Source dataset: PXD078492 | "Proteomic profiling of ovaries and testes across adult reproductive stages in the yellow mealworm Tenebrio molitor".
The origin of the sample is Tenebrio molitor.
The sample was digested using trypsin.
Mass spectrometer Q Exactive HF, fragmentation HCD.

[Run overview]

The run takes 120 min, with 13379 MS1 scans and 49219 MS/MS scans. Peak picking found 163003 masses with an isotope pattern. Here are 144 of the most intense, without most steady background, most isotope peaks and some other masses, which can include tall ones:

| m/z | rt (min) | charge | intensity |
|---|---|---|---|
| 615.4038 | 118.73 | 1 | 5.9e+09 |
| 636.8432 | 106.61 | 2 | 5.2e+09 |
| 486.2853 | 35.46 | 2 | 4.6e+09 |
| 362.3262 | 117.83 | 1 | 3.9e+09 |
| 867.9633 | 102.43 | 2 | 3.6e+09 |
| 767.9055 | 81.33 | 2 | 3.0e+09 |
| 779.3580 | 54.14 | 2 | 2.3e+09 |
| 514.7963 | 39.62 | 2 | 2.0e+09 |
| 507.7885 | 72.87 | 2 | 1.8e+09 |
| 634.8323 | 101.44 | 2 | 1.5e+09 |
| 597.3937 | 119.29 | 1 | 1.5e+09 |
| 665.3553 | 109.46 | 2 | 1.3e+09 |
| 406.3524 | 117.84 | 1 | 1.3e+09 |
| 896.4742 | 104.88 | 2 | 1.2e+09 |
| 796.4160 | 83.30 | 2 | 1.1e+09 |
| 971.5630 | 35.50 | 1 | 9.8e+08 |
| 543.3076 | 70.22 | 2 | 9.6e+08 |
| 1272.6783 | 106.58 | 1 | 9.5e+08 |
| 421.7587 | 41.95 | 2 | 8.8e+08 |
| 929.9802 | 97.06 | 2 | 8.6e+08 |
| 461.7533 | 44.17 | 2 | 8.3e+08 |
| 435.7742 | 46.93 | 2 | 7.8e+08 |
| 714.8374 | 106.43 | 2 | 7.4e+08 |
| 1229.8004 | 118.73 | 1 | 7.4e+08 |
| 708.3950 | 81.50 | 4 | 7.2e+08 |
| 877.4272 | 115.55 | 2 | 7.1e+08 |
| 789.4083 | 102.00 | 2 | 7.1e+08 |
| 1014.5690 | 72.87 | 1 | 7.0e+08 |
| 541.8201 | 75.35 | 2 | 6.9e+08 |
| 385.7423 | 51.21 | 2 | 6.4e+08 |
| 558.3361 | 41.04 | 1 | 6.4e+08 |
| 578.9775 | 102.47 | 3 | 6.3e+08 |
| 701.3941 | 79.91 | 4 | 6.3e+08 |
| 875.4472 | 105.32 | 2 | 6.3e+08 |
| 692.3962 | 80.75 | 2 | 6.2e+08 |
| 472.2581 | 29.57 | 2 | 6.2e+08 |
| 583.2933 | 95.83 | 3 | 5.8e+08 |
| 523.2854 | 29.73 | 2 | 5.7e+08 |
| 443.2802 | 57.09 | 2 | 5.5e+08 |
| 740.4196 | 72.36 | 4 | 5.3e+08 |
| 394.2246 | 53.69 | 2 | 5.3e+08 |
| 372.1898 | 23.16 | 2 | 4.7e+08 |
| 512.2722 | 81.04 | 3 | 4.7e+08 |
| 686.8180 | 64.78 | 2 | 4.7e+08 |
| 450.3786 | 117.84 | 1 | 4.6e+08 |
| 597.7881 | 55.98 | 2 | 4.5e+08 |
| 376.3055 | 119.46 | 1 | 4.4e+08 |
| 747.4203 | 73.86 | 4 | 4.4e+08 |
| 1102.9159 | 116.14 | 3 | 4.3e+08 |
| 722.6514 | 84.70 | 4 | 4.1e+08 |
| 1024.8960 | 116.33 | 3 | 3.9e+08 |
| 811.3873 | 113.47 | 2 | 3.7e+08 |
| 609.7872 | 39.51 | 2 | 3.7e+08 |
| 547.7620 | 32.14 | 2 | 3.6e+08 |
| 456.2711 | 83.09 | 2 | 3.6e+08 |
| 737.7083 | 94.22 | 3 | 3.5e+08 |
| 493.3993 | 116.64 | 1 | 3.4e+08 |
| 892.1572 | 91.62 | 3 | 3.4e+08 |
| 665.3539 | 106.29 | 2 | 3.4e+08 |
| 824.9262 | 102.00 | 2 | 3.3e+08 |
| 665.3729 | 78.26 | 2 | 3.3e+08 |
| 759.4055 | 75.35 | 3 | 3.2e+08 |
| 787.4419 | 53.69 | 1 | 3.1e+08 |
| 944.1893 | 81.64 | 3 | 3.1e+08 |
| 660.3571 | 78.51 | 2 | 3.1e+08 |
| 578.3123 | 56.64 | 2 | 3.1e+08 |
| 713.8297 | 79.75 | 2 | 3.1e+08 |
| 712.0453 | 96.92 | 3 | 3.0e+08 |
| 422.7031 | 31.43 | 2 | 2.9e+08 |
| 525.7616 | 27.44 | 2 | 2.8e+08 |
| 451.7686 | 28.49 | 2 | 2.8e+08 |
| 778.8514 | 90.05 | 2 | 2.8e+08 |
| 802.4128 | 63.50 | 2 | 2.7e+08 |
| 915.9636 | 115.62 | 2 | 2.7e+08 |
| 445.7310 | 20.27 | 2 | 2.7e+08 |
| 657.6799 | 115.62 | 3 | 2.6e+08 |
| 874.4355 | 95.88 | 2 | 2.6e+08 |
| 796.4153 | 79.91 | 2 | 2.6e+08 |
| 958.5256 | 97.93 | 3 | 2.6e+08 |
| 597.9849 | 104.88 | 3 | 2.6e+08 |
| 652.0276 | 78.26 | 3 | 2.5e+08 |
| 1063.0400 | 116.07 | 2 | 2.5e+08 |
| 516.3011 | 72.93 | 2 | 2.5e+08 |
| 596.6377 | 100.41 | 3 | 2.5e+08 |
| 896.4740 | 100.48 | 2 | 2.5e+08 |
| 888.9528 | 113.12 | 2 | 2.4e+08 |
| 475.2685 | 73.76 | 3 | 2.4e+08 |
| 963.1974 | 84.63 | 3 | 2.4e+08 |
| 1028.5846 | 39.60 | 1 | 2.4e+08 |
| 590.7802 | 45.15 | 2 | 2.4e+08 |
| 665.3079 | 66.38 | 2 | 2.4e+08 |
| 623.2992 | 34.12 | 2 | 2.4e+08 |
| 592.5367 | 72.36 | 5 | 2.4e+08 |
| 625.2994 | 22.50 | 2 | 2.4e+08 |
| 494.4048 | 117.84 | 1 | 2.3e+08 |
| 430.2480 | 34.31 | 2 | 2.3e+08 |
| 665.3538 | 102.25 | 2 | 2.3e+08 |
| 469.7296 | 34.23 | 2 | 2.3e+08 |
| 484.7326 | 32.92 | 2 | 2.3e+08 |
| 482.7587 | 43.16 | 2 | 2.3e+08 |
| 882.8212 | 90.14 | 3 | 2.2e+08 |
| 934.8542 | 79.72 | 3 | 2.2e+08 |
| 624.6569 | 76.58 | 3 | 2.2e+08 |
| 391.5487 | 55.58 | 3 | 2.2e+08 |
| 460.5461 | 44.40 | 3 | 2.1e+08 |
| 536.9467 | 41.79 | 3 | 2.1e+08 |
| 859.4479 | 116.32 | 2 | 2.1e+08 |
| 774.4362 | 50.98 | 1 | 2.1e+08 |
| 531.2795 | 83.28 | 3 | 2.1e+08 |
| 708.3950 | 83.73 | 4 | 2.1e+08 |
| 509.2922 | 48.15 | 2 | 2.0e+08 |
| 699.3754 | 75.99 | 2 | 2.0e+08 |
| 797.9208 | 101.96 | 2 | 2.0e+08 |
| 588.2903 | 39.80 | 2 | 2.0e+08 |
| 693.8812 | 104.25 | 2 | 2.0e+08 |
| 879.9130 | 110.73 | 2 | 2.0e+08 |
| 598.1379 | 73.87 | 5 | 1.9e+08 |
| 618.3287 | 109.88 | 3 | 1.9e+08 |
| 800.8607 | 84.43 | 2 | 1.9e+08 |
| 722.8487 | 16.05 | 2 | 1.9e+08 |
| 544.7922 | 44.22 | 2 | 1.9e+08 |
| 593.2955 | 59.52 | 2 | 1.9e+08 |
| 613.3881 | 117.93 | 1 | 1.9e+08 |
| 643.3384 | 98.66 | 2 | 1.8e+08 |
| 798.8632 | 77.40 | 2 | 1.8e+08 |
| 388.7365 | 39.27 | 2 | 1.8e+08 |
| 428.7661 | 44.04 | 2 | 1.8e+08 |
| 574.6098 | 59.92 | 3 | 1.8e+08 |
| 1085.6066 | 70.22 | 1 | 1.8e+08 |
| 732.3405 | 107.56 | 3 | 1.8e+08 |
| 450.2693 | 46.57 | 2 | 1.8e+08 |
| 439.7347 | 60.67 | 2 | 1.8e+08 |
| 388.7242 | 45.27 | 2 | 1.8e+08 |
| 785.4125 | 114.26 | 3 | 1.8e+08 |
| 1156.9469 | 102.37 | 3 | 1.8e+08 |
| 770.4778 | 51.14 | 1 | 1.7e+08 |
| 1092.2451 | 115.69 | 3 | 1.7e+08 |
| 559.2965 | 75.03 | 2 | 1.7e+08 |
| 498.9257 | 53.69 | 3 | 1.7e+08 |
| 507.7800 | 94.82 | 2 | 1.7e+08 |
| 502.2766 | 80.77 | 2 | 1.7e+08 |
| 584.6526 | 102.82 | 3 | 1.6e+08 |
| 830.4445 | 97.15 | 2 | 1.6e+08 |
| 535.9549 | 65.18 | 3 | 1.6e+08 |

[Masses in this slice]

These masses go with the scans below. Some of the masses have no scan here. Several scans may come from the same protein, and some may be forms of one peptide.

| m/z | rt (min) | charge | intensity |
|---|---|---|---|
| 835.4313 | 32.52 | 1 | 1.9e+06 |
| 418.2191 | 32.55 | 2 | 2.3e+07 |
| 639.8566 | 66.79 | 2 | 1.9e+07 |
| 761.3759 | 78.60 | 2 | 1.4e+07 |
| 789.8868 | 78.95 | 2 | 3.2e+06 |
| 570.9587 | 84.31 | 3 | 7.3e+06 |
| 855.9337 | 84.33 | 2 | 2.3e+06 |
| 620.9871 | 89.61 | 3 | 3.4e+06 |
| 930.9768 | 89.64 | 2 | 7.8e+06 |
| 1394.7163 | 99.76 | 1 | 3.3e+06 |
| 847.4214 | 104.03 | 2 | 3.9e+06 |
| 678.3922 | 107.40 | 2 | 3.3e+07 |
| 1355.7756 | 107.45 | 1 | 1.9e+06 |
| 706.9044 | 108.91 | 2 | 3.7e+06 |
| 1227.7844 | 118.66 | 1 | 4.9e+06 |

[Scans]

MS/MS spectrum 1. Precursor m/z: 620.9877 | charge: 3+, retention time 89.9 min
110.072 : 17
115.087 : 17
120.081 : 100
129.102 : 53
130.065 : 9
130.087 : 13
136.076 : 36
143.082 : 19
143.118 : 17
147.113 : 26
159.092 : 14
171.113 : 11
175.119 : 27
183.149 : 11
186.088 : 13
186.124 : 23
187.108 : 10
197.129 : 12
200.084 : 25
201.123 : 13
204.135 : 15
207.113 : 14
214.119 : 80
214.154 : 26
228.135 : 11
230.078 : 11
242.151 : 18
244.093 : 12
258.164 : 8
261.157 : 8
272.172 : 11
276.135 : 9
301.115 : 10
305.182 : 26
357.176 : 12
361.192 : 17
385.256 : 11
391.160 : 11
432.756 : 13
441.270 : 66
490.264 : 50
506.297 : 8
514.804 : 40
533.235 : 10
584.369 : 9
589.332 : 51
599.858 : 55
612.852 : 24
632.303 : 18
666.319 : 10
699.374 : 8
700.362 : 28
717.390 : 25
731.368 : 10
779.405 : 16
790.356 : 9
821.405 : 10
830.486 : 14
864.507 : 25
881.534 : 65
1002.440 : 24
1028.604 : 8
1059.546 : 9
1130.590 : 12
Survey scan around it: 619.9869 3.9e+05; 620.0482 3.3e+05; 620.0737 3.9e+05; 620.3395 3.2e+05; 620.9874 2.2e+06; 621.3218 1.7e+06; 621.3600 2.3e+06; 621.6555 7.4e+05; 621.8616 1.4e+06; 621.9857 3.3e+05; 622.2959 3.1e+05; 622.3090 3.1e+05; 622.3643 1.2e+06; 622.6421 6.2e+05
Marked peaks: immonium F 120.08, y1-H2O 129.10, y6 589.33, y5 490.26, y7-NH3 700.36, a3 214.15, y3 305.18, y1 147.11, y7 717.39, y2-H2O 186.12, b2 143.08, b7 632.30, b3 242.15, a2 115.09, y2 204.14, y1-NH3 130.09, y11 1130.59, internal DAG 244.09, b4 357.18, internal DAGF 391.16, internal AND 301.12, b8 731.37, y2-NH3 187.11, y10 1059.55, internal AGF 276.14, y7-H2O 699.37
Proposed sequence: AAVDAGFVANDLQVGQTGK
P(correct): 99%
From: Uncharacterized protein (GEV33_002357, A0A8J6LIT0)

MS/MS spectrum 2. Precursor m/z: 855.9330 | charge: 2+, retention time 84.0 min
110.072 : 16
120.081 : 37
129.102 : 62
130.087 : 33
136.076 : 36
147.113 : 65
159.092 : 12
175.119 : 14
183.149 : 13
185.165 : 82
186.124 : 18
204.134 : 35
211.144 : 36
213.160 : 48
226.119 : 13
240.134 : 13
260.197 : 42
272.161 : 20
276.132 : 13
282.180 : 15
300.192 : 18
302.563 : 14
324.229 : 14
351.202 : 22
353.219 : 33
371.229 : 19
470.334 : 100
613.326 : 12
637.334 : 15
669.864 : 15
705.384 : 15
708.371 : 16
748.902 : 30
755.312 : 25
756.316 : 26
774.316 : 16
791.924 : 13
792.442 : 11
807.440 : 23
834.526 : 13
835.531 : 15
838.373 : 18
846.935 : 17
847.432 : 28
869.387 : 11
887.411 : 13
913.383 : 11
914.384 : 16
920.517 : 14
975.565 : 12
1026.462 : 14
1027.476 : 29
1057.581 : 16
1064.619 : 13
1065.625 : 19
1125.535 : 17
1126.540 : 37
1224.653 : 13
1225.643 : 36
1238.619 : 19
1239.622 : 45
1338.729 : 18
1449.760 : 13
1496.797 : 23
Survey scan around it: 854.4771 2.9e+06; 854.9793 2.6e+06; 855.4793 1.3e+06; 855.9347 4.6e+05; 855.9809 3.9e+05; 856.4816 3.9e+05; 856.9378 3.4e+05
Marked peaks: y1 147.11, y1-H2O 129.10, immonium F 120.08, immonium Y 136.08, y2 204.13, y1-NH3 130.09, precursor-NH3²⁺ 847.43, y9 807.44, y3 351.20, y2-H2O 186.12, precursor-H2O²⁺ 846.94, immonium H 110.07, y11 1057.58, b6-NH3 774.32, y8 708.37, y7 637.33, y10 920.52, b7-NH3 887.41, b2 276.13
Proposed sequence: QFNYTHIVAGASAFGK
P(correct): 99%
From: Uncharacterized protein (GEV33_002357, A0A8J6LIT0)

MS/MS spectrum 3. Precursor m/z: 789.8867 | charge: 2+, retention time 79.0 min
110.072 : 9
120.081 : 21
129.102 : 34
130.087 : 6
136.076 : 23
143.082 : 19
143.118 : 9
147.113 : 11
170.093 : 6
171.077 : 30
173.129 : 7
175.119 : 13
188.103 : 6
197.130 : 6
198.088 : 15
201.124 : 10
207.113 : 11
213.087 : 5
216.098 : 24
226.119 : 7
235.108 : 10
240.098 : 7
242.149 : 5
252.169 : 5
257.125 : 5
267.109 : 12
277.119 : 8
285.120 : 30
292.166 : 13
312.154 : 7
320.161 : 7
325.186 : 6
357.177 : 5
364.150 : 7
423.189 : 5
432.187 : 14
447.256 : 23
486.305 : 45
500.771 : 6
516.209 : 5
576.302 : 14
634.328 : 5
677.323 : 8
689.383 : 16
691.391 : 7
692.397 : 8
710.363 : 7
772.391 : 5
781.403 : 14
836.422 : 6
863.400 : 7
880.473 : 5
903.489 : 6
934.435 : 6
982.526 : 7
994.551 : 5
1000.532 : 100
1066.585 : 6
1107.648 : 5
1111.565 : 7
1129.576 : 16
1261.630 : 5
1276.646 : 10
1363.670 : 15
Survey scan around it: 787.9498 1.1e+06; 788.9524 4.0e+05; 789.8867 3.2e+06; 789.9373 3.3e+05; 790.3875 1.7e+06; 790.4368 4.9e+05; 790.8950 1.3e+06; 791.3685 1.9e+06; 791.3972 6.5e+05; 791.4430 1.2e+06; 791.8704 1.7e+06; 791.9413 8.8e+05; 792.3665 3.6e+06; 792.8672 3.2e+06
Marked peaks: y10 1000.53, y1-H2O 129.10, b3-H2O 285.12, b2 216.10, y5 447.26, immonium F 120.08, y11 1129.58, y7 689.38, b2-H2O 198.09, y13 1363.67, y6 576.30, b4-H2O 432.19, y1 147.11, internal SF-CO 207.11, y12 1276.65, internal SF 235.11, internal FE 277.12, y11-H2O 1111.57, internal SFE 364.15, y10-H2O 982.53, internal PDV 312.15, y10²⁺ 500.77, a2 188.10, y1-NH3 130.09, internal LEGG 357.18, internal PD 213.09
Proposed sequence: [Carbamidomethyl]-GTSFEPDVLEGGSVK
P(correct): 65%
Competing matches: other 35%
From: Uncharacterized protein (GEV33_002357, A0A8J6LIT0), if the peptide is right

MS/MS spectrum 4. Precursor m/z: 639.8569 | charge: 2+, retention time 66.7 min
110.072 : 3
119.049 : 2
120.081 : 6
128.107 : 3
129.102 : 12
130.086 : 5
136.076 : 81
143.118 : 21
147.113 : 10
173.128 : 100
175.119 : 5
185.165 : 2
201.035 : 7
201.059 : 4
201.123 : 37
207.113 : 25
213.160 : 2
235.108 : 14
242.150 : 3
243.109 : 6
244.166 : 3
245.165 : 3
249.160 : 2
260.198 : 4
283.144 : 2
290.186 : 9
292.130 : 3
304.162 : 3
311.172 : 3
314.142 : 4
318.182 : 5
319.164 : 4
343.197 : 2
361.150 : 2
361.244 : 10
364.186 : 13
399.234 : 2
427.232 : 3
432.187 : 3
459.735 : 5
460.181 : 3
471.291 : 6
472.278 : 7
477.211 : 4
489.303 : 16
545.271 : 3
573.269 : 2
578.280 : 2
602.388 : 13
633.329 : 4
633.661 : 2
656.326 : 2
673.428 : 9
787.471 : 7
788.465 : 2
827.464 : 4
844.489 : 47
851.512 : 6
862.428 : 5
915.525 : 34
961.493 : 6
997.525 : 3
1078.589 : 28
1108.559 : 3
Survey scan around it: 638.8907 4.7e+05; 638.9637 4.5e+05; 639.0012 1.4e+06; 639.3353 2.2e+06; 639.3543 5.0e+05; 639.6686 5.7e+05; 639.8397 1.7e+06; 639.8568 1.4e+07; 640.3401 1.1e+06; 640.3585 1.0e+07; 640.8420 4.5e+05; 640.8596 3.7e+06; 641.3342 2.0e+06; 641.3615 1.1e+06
Marked peaks: a2 173.13, immonium Y 136.08, y8 844.49, b2 201.12, y9 915.53, y10 1078.59, internal YA-CO 207.11, y4 489.30, internal YA 235.11, b3 364.19, y5 602.39, y1-H2O 129.10, y3 361.24, y1 147.11, y6 673.43, y7 787.47, y4-NH3 472.28, internal AGN 243.11, y4-H2O 471.29, y1-NH3 130.09, y2 260.20, y8-NH3 827.46, internal YAG 292.13, internal NAIQ 427.23, internal IQ 242.15, internal IQT 343.20
Proposed sequence: SIYAGNAIQTLK
P(correct): 99%
From: Uncharacterized protein (GEV33_002357, A0A8J6LIT0)

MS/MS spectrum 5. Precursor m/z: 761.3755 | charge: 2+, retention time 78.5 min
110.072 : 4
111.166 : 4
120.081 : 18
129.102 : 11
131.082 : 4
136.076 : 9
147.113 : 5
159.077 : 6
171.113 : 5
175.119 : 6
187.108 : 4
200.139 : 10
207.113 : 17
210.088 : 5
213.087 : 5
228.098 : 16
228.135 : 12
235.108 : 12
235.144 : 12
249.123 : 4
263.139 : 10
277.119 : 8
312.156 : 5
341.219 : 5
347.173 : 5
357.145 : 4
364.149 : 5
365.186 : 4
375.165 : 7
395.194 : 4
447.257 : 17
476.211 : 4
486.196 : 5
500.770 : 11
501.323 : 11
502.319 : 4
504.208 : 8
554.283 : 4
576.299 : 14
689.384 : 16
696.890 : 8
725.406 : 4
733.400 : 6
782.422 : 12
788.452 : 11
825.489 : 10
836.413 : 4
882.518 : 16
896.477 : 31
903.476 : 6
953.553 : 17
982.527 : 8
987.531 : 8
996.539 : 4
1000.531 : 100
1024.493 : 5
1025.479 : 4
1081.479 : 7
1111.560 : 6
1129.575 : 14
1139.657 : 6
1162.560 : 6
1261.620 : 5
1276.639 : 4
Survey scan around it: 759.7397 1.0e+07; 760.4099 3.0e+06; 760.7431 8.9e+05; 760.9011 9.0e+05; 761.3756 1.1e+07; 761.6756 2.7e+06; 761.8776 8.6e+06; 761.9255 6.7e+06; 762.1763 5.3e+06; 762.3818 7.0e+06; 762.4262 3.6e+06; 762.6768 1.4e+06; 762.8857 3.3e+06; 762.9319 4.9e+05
Marked peaks: y10 1000.53, immonium F 120.08, internal SF-CO 207.11, y5 447.26, y7 689.38, b3-H2O 228.10, y11 1129.58, y6 576.30, internal SF 235.11, y10²⁺ 500.77, y8 788.45, y1-H2O 129.10, y10-H2O 982.53, internal FE 277.12, b5-H2O 504.21, b4-H2O 375.17, y11-H2O 1111.56, b2 159.08, y9 903.48, internal PD 213.09, internal PDV 312.16, y1 147.11, internal SFE 364.15, y12 1276.64, a2 131.08, internal PDVLE 554.28, internal SV 187.11, internal FE-CO 249.12
Proposed sequence: GTSFEPDVLEGGSVK
P(correct): 99%
From: Uncharacterized protein (GEV33_002357, A0A8J6LIT0)

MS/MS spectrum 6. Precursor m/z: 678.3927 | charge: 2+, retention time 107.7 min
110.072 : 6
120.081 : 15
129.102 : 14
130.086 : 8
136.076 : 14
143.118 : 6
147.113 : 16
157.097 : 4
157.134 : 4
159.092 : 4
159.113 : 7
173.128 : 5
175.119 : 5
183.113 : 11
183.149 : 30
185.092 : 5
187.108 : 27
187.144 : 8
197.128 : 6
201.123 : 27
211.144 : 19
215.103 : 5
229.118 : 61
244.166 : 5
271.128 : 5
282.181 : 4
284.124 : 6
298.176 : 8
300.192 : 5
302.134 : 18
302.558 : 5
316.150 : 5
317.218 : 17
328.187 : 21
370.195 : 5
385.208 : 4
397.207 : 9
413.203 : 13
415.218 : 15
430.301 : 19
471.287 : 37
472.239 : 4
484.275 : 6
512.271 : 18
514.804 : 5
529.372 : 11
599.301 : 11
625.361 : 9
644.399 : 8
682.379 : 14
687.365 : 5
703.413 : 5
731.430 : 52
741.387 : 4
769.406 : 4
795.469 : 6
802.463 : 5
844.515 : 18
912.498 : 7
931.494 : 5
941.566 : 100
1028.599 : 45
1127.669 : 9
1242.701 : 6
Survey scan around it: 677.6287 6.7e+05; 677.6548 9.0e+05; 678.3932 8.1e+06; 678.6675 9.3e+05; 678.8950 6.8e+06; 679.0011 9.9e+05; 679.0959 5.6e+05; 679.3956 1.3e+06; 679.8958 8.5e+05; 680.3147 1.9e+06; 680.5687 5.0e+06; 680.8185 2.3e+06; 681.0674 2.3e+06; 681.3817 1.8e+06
Marked peaks: y9 941.57, b2 229.12, y7 731.43, y10 1028.60, y9²⁺ 471.29, internal PI-CO 183.15, internal VS 187.11, a2 201.12, b3 328.19, y4 430.30, internal PI 211.14, y8 844.52, internal DVS 302.13, b5 512.27, y3 317.22, y1 147.11, b4 415.22, y1-H2O 129.10, internal PISD 413.20, y5 529.37, b4-H2O 397.21, y11 1127.67, b6 625.36, internal SPI 298.18, y1-NH3 130.09, y6 644.40, internal VS-CO 159.11, y12 1242.70, a5 484.28, internal DVS-H2O 284.12, y10²⁺ 514.80, internal SP 185.09, internal DV 215.10, internal ISD 316.15, a3 300.19, internal SP-CO 157.10, internal SPIS 385.21
Proposed sequence: LDVSPISDVIGIK
P(correct): 99%
From: Uncharacterized protein (GEV33_002357, A0A8J6LIT0)

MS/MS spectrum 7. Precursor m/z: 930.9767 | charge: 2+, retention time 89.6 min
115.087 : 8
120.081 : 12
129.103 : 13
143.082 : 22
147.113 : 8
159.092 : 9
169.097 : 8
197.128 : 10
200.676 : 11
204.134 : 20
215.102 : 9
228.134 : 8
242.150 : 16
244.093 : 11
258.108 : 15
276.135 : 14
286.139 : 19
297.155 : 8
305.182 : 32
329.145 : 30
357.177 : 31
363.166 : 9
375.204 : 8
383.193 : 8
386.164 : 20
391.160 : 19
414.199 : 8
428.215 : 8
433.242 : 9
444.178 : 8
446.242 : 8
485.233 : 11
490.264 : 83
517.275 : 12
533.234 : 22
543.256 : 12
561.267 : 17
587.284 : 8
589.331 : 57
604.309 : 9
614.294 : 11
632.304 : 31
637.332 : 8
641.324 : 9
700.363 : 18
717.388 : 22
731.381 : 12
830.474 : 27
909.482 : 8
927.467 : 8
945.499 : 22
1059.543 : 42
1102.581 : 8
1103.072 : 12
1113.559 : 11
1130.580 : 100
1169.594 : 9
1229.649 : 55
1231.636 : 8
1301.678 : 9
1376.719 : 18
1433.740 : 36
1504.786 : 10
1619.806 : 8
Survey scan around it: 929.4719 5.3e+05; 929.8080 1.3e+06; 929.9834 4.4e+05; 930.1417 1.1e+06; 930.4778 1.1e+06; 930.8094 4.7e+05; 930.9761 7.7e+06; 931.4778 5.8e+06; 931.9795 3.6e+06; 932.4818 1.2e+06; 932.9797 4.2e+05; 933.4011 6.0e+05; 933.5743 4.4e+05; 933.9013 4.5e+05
The same neutral mass as scan 1, in a different charge state and at about the same time. Shared peaks include scan 1's y1, y2, y3, y5, y6, y7, y10 and y11.
Marked peaks: y11 1130.58, y5 490.26, y6 589.33, y12 1229.65, y10 1059.54, y14 1433.74, y3 305.18, b7 632.30, b4 357.18, y8 830.47, y9 945.50, b2 143.08, y7 717.39, y2 204.13, internal DAGF 391.16, internal AVD 286.14, y13 1376.72, y7-NH3 700.36, b3 242.15, internal AGF 276.14, y1-H2O 129.10, immonium F 120.08, b6 485.23, b7-H2O 614.29, y11-NH3 1113.56, internal DAG 244.09, y15 1504.79, internal VD 215.10, a7 604.31, y4 433.24, internal AGFV 375.20, y16 1619.81, a2 115.09, internal QV 228.13, internal ANDL 414.20, b5 428.22, y1 147.11
Proposed sequence: AAVDAGFVANDLQVGQTGK
P(correct): 99%
From: Uncharacterized protein (GEV33_002357, A0A8J6LIT0)

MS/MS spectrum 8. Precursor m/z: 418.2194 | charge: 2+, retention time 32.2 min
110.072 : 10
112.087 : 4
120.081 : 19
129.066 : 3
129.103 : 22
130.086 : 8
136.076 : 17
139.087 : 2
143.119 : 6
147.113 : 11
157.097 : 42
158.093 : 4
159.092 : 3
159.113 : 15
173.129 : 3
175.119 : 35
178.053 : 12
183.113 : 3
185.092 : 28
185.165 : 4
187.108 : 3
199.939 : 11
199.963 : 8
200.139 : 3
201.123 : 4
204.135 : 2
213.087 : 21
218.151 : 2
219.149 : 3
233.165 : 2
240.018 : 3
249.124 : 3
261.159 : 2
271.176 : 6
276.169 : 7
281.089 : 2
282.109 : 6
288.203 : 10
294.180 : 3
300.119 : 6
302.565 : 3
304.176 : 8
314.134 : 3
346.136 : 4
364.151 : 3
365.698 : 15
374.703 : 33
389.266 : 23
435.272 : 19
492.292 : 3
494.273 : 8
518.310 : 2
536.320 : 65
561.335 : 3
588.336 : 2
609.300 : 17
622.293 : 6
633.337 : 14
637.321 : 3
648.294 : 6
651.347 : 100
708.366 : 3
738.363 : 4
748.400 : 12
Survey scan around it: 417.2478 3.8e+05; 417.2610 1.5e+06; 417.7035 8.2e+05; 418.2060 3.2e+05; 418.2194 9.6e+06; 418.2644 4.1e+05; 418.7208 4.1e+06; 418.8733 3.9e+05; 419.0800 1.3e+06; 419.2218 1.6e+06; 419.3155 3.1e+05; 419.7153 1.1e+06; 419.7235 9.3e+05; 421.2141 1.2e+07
Marked peaks: y5 651.35, y4 536.32, a2 157.10, y1 175.12, y6²⁺ 374.70, b2 185.09, internal PD 213.09, y3 435.27, immonium F 120.08, y6-H2O²⁺ 365.70, y5-H2O 633.34, y6 748.40, y2 288.20, y2-NH3 271.18, b3 300.12, b3-H2O 282.11, y1-NH3 158.09, immonium R-NH3 112.09, internal PDT 314.13, internal DTF 364.15, internal TF 249.12, internal FI 261.16, internal FI-CO 233.17, y4-H2O 518.31
Proposed sequence: SPDTFIR
P(correct): 99%
From: Uncharacterized protein (GEV33_002357, A0A8J6LIT0)

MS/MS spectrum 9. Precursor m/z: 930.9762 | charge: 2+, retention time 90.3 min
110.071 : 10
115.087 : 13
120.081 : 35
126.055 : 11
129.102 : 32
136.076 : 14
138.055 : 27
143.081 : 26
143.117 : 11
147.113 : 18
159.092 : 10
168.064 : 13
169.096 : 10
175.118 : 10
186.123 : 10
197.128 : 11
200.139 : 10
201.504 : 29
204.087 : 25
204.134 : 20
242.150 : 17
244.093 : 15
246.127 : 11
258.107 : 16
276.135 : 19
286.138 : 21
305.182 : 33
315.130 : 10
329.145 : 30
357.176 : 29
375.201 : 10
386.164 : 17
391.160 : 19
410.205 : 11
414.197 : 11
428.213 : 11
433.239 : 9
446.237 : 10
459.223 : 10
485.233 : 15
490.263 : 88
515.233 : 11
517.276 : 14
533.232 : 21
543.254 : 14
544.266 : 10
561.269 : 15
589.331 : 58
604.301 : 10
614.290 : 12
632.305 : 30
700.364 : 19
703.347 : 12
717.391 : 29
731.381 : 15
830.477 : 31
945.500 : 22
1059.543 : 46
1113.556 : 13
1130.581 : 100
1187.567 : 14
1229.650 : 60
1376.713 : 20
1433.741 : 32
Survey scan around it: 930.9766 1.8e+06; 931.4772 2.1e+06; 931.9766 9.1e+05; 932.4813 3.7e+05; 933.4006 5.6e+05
Same precursor as scan 7. The peaks in common include scan 7's y7, y8, y9, y10, y11, y12, y13 and y14.
Marked peaks: y11 1130.58, y5 490.26, y12 1229.65, y6 589.33, y10 1059.54, immonium F 120.08, y3 305.18, y1-H2O 129.10, y14 1433.74, y8 830.48, b7 632.31, b4 357.18, y7 717.39, b2 143.08, y9 945.50, internal AVD 286.14, y13 1376.71, y2 204.13, internal AGF 276.14, internal DAGF 391.16, y7-NH3 700.36, y1 147.11, b3 242.15, internal DAG 244.09, b6 485.23, y11-NH3 1113.56, a2 115.09, b7-H2O 614.29, b5 428.21, b5-H2O 410.21, internal ANDL 414.20, y2-H2O 186.12, internal AGFV 375.20, y4 433.24
Proposed sequence: AAVDAGFVANDLQVGQTGK
P(correct): 99%
From: Uncharacterized protein (GEV33_002357, A0A8J6LIT0)

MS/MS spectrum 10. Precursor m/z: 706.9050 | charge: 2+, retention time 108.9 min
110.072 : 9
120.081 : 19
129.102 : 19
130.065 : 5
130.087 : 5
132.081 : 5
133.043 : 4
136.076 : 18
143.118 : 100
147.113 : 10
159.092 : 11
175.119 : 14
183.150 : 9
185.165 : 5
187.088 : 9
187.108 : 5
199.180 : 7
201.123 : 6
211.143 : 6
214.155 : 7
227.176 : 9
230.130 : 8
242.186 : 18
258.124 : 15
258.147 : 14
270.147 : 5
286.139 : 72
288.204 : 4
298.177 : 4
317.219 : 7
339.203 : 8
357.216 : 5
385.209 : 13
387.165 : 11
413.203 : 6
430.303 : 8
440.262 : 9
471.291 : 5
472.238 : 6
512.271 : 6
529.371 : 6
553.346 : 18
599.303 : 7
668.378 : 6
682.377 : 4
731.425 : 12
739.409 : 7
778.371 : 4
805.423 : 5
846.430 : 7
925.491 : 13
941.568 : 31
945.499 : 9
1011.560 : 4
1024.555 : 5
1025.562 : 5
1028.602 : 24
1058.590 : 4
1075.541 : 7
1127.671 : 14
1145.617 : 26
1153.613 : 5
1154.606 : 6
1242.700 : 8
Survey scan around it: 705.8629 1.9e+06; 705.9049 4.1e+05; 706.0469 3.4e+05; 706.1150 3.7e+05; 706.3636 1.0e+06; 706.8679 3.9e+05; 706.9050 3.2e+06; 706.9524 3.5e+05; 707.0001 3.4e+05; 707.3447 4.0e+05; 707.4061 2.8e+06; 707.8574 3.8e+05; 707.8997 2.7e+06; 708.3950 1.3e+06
Against scan 6, the neutral mass is about 57.02 Da heavier. The peaks in common include scan 6's y4, y5, y7, y9, y9²⁺, y10, y11 and y12. Moved by the same mass: scan 6's b2 to 286.14, b3 to 385.21, b4 to 472.24, b6 to 682.38.
Marked peaks: a1 143.12, b2 286.14, y9 941.57, y10 1028.60, y1-H2O 129.10, y2-H2O 242.19, y11 1127.67, a2 258.15, b3 385.21, y7 731.43, y1 147.11, internal PI-CO 183.15, y4 430.30, y12 1242.70, y3 317.22, internal PISD 413.20, internal PI 211.14, internal IS 201.12, internal PISDV 512.27, b4 472.24, b11 13C 1154.61, y5 529.37, b11 1153.61, internal VS 187.11, a3 357.22, y9²⁺ 471.29, y1-NH3 130.09, b6 682.38, internal SPI 298.18
Proposed sequence: [Carbamidomethyl]-LDVSPISDVIGIK
P(correct): 85%
Competing matches: other 15%
From: Uncharacterized protein (GEV33_002357, A0A8J6LIT0)

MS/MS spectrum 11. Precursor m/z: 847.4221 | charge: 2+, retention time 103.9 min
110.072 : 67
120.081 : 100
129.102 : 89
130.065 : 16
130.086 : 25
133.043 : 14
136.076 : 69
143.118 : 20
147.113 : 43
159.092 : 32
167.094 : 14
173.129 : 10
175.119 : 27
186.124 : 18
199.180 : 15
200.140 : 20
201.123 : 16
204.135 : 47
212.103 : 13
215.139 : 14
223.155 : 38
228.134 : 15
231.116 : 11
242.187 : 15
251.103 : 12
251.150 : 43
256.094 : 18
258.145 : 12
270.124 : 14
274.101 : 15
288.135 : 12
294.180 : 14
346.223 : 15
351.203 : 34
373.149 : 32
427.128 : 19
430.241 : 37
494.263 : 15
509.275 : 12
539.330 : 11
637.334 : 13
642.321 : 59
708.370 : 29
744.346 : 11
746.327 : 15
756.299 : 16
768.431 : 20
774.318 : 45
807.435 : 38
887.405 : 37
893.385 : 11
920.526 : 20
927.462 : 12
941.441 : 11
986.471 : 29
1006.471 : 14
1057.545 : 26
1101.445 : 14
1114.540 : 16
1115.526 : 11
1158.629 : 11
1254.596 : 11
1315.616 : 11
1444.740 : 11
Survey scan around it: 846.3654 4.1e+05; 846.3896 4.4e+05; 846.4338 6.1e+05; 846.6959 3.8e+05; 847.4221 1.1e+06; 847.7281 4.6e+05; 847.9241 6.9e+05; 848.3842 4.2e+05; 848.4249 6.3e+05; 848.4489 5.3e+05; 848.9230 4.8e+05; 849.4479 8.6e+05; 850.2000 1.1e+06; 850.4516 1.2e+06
Relative to scan 2, this peptide measures about 17.02 Da lighter. Recurring here: that scan's y1, y2, y3, y7, y8, y9 and y10.
Marked peaks: immonium F 120.08, y1-H2O 129.10, immonium Y 136.08, immonium H 110.07, y2 204.14, b6 774.32, internal HI 251.15, y1 147.11, y9 807.44, internal HI-CO 223.16, b7 887.41, y3 351.20, b3 373.15, y8 708.37, b8 986.47, y1-NH3 130.09, y10 920.53, y2-H2O 186.12, b10 1114.54, b6-H2O 756.30, internal VAG 228.13, a6 746.33, y7 637.33, y5 509.28, y12 1158.63, a2 231.12, b12-H2O 1254.60
Proposed sequence: [Gln->pyro-Glu]-QFNYTHIVAGASAFGK
P(correct): 99%
From: Uncharacterized protein (GEV33_002357, A0A8J6LIT0)

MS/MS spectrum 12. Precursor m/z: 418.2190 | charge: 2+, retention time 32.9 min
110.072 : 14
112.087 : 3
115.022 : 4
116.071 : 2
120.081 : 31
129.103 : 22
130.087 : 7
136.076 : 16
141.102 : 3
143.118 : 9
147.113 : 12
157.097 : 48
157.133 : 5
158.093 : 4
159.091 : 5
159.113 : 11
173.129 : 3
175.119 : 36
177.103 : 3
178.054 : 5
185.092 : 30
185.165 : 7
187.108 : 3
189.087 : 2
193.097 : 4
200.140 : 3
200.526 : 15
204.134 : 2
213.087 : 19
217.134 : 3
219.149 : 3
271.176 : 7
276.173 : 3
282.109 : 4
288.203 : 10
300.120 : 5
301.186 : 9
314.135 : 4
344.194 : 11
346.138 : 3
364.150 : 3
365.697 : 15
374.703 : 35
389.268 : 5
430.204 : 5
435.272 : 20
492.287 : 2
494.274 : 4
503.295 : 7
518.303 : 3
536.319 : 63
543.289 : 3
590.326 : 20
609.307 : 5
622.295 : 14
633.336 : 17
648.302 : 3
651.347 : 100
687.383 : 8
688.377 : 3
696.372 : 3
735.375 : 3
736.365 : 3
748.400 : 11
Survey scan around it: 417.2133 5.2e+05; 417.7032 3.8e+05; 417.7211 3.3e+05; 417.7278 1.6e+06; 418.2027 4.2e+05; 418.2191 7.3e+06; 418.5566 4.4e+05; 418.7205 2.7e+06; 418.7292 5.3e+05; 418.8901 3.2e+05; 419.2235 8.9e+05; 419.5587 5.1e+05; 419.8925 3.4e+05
The same precursor as scan 8. Shared peaks include that scan's b3, y1, y2, y3, y4, y5, y6 and y6²⁺.
Marked peaks: y5 651.35, y4 536.32, a2 157.10, y1 175.12, y6²⁺ 374.70, immonium F 120.08, b2 185.09, y3 435.27, internal PD 213.09, y5-H2O 633.34, y6-H2O²⁺ 365.70, y6 748.40, y2 288.20, y2-NH3 271.18, b3 300.12, b3-H2O 282.11, y1-NH3 158.09, internal PDT 314.14, internal DTF 364.15, y4-H2O 518.30, internal DTF-H2O 346.14, immonium R-NH3 112.09
Proposed sequence: SPDTFIR
P(correct): 99%
From: Uncharacterized protein (GEV33_002357, A0A8J6LIT0)

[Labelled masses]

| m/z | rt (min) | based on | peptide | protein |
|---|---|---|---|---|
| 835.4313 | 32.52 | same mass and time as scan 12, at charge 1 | SPDTFIR | Uncharacterized protein (A0A8J6LIT0) |
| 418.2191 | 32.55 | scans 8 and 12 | SPDTFIR | Uncharacterized protein (A0A8J6LIT0) |
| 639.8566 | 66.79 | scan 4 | SIYAGNAIQTLK | Uncharacterized protein (A0A8J6LIT0) |
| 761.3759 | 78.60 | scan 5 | GTSFEPDVLEGGSVK | Uncharacterized protein (A0A8J6LIT0) |
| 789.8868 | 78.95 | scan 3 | [Carbamidomethyl]-GTSFEPDVLEGGSVK (uncertain) | Uncharacterized protein (A0A8J6LIT0), if the peptide is right |
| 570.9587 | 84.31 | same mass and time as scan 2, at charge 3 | QFNYTHIVAGASAFGK | Uncharacterized protein (A0A8J6LIT0) |
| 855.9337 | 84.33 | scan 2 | QFNYTHIVAGASAFGK | Uncharacterized protein (A0A8J6LIT0) |
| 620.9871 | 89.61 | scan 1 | AAVDAGFVANDLQVGQTGK | Uncharacterized protein (A0A8J6LIT0) |
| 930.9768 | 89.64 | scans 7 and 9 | AAVDAGFVANDLQVGQTGK | Uncharacterized protein (A0A8J6LIT0) |
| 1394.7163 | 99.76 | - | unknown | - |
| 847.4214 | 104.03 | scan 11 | [Gln->pyro-Glu]-QFNYTHIVAGASAFGK | Uncharacterized protein (A0A8J6LIT0) |
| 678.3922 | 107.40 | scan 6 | LDVSPISDVIGIK | Uncharacterized protein (A0A8J6LIT0) |
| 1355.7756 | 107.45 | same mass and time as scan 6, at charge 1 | LDVSPISDVIGIK | Uncharacterized protein (A0A8J6LIT0) |
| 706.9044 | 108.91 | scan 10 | [Carbamidomethyl]-LDVSPISDVIGIK | Uncharacterized protein (A0A8J6LIT0) |
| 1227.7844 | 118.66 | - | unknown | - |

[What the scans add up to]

- Scans 1, 2, 4, 5, 6, 7, 8, 9, 10, 11 and 12: 6 peptides of Uncharacterized protein (GEV33_002357, A0A8J6LIT0). These scans cover residues 2220-2235, 2245-2276, 2288-2302 and 2369-2387 of its 2450 residues. Scan 3 may belong here too.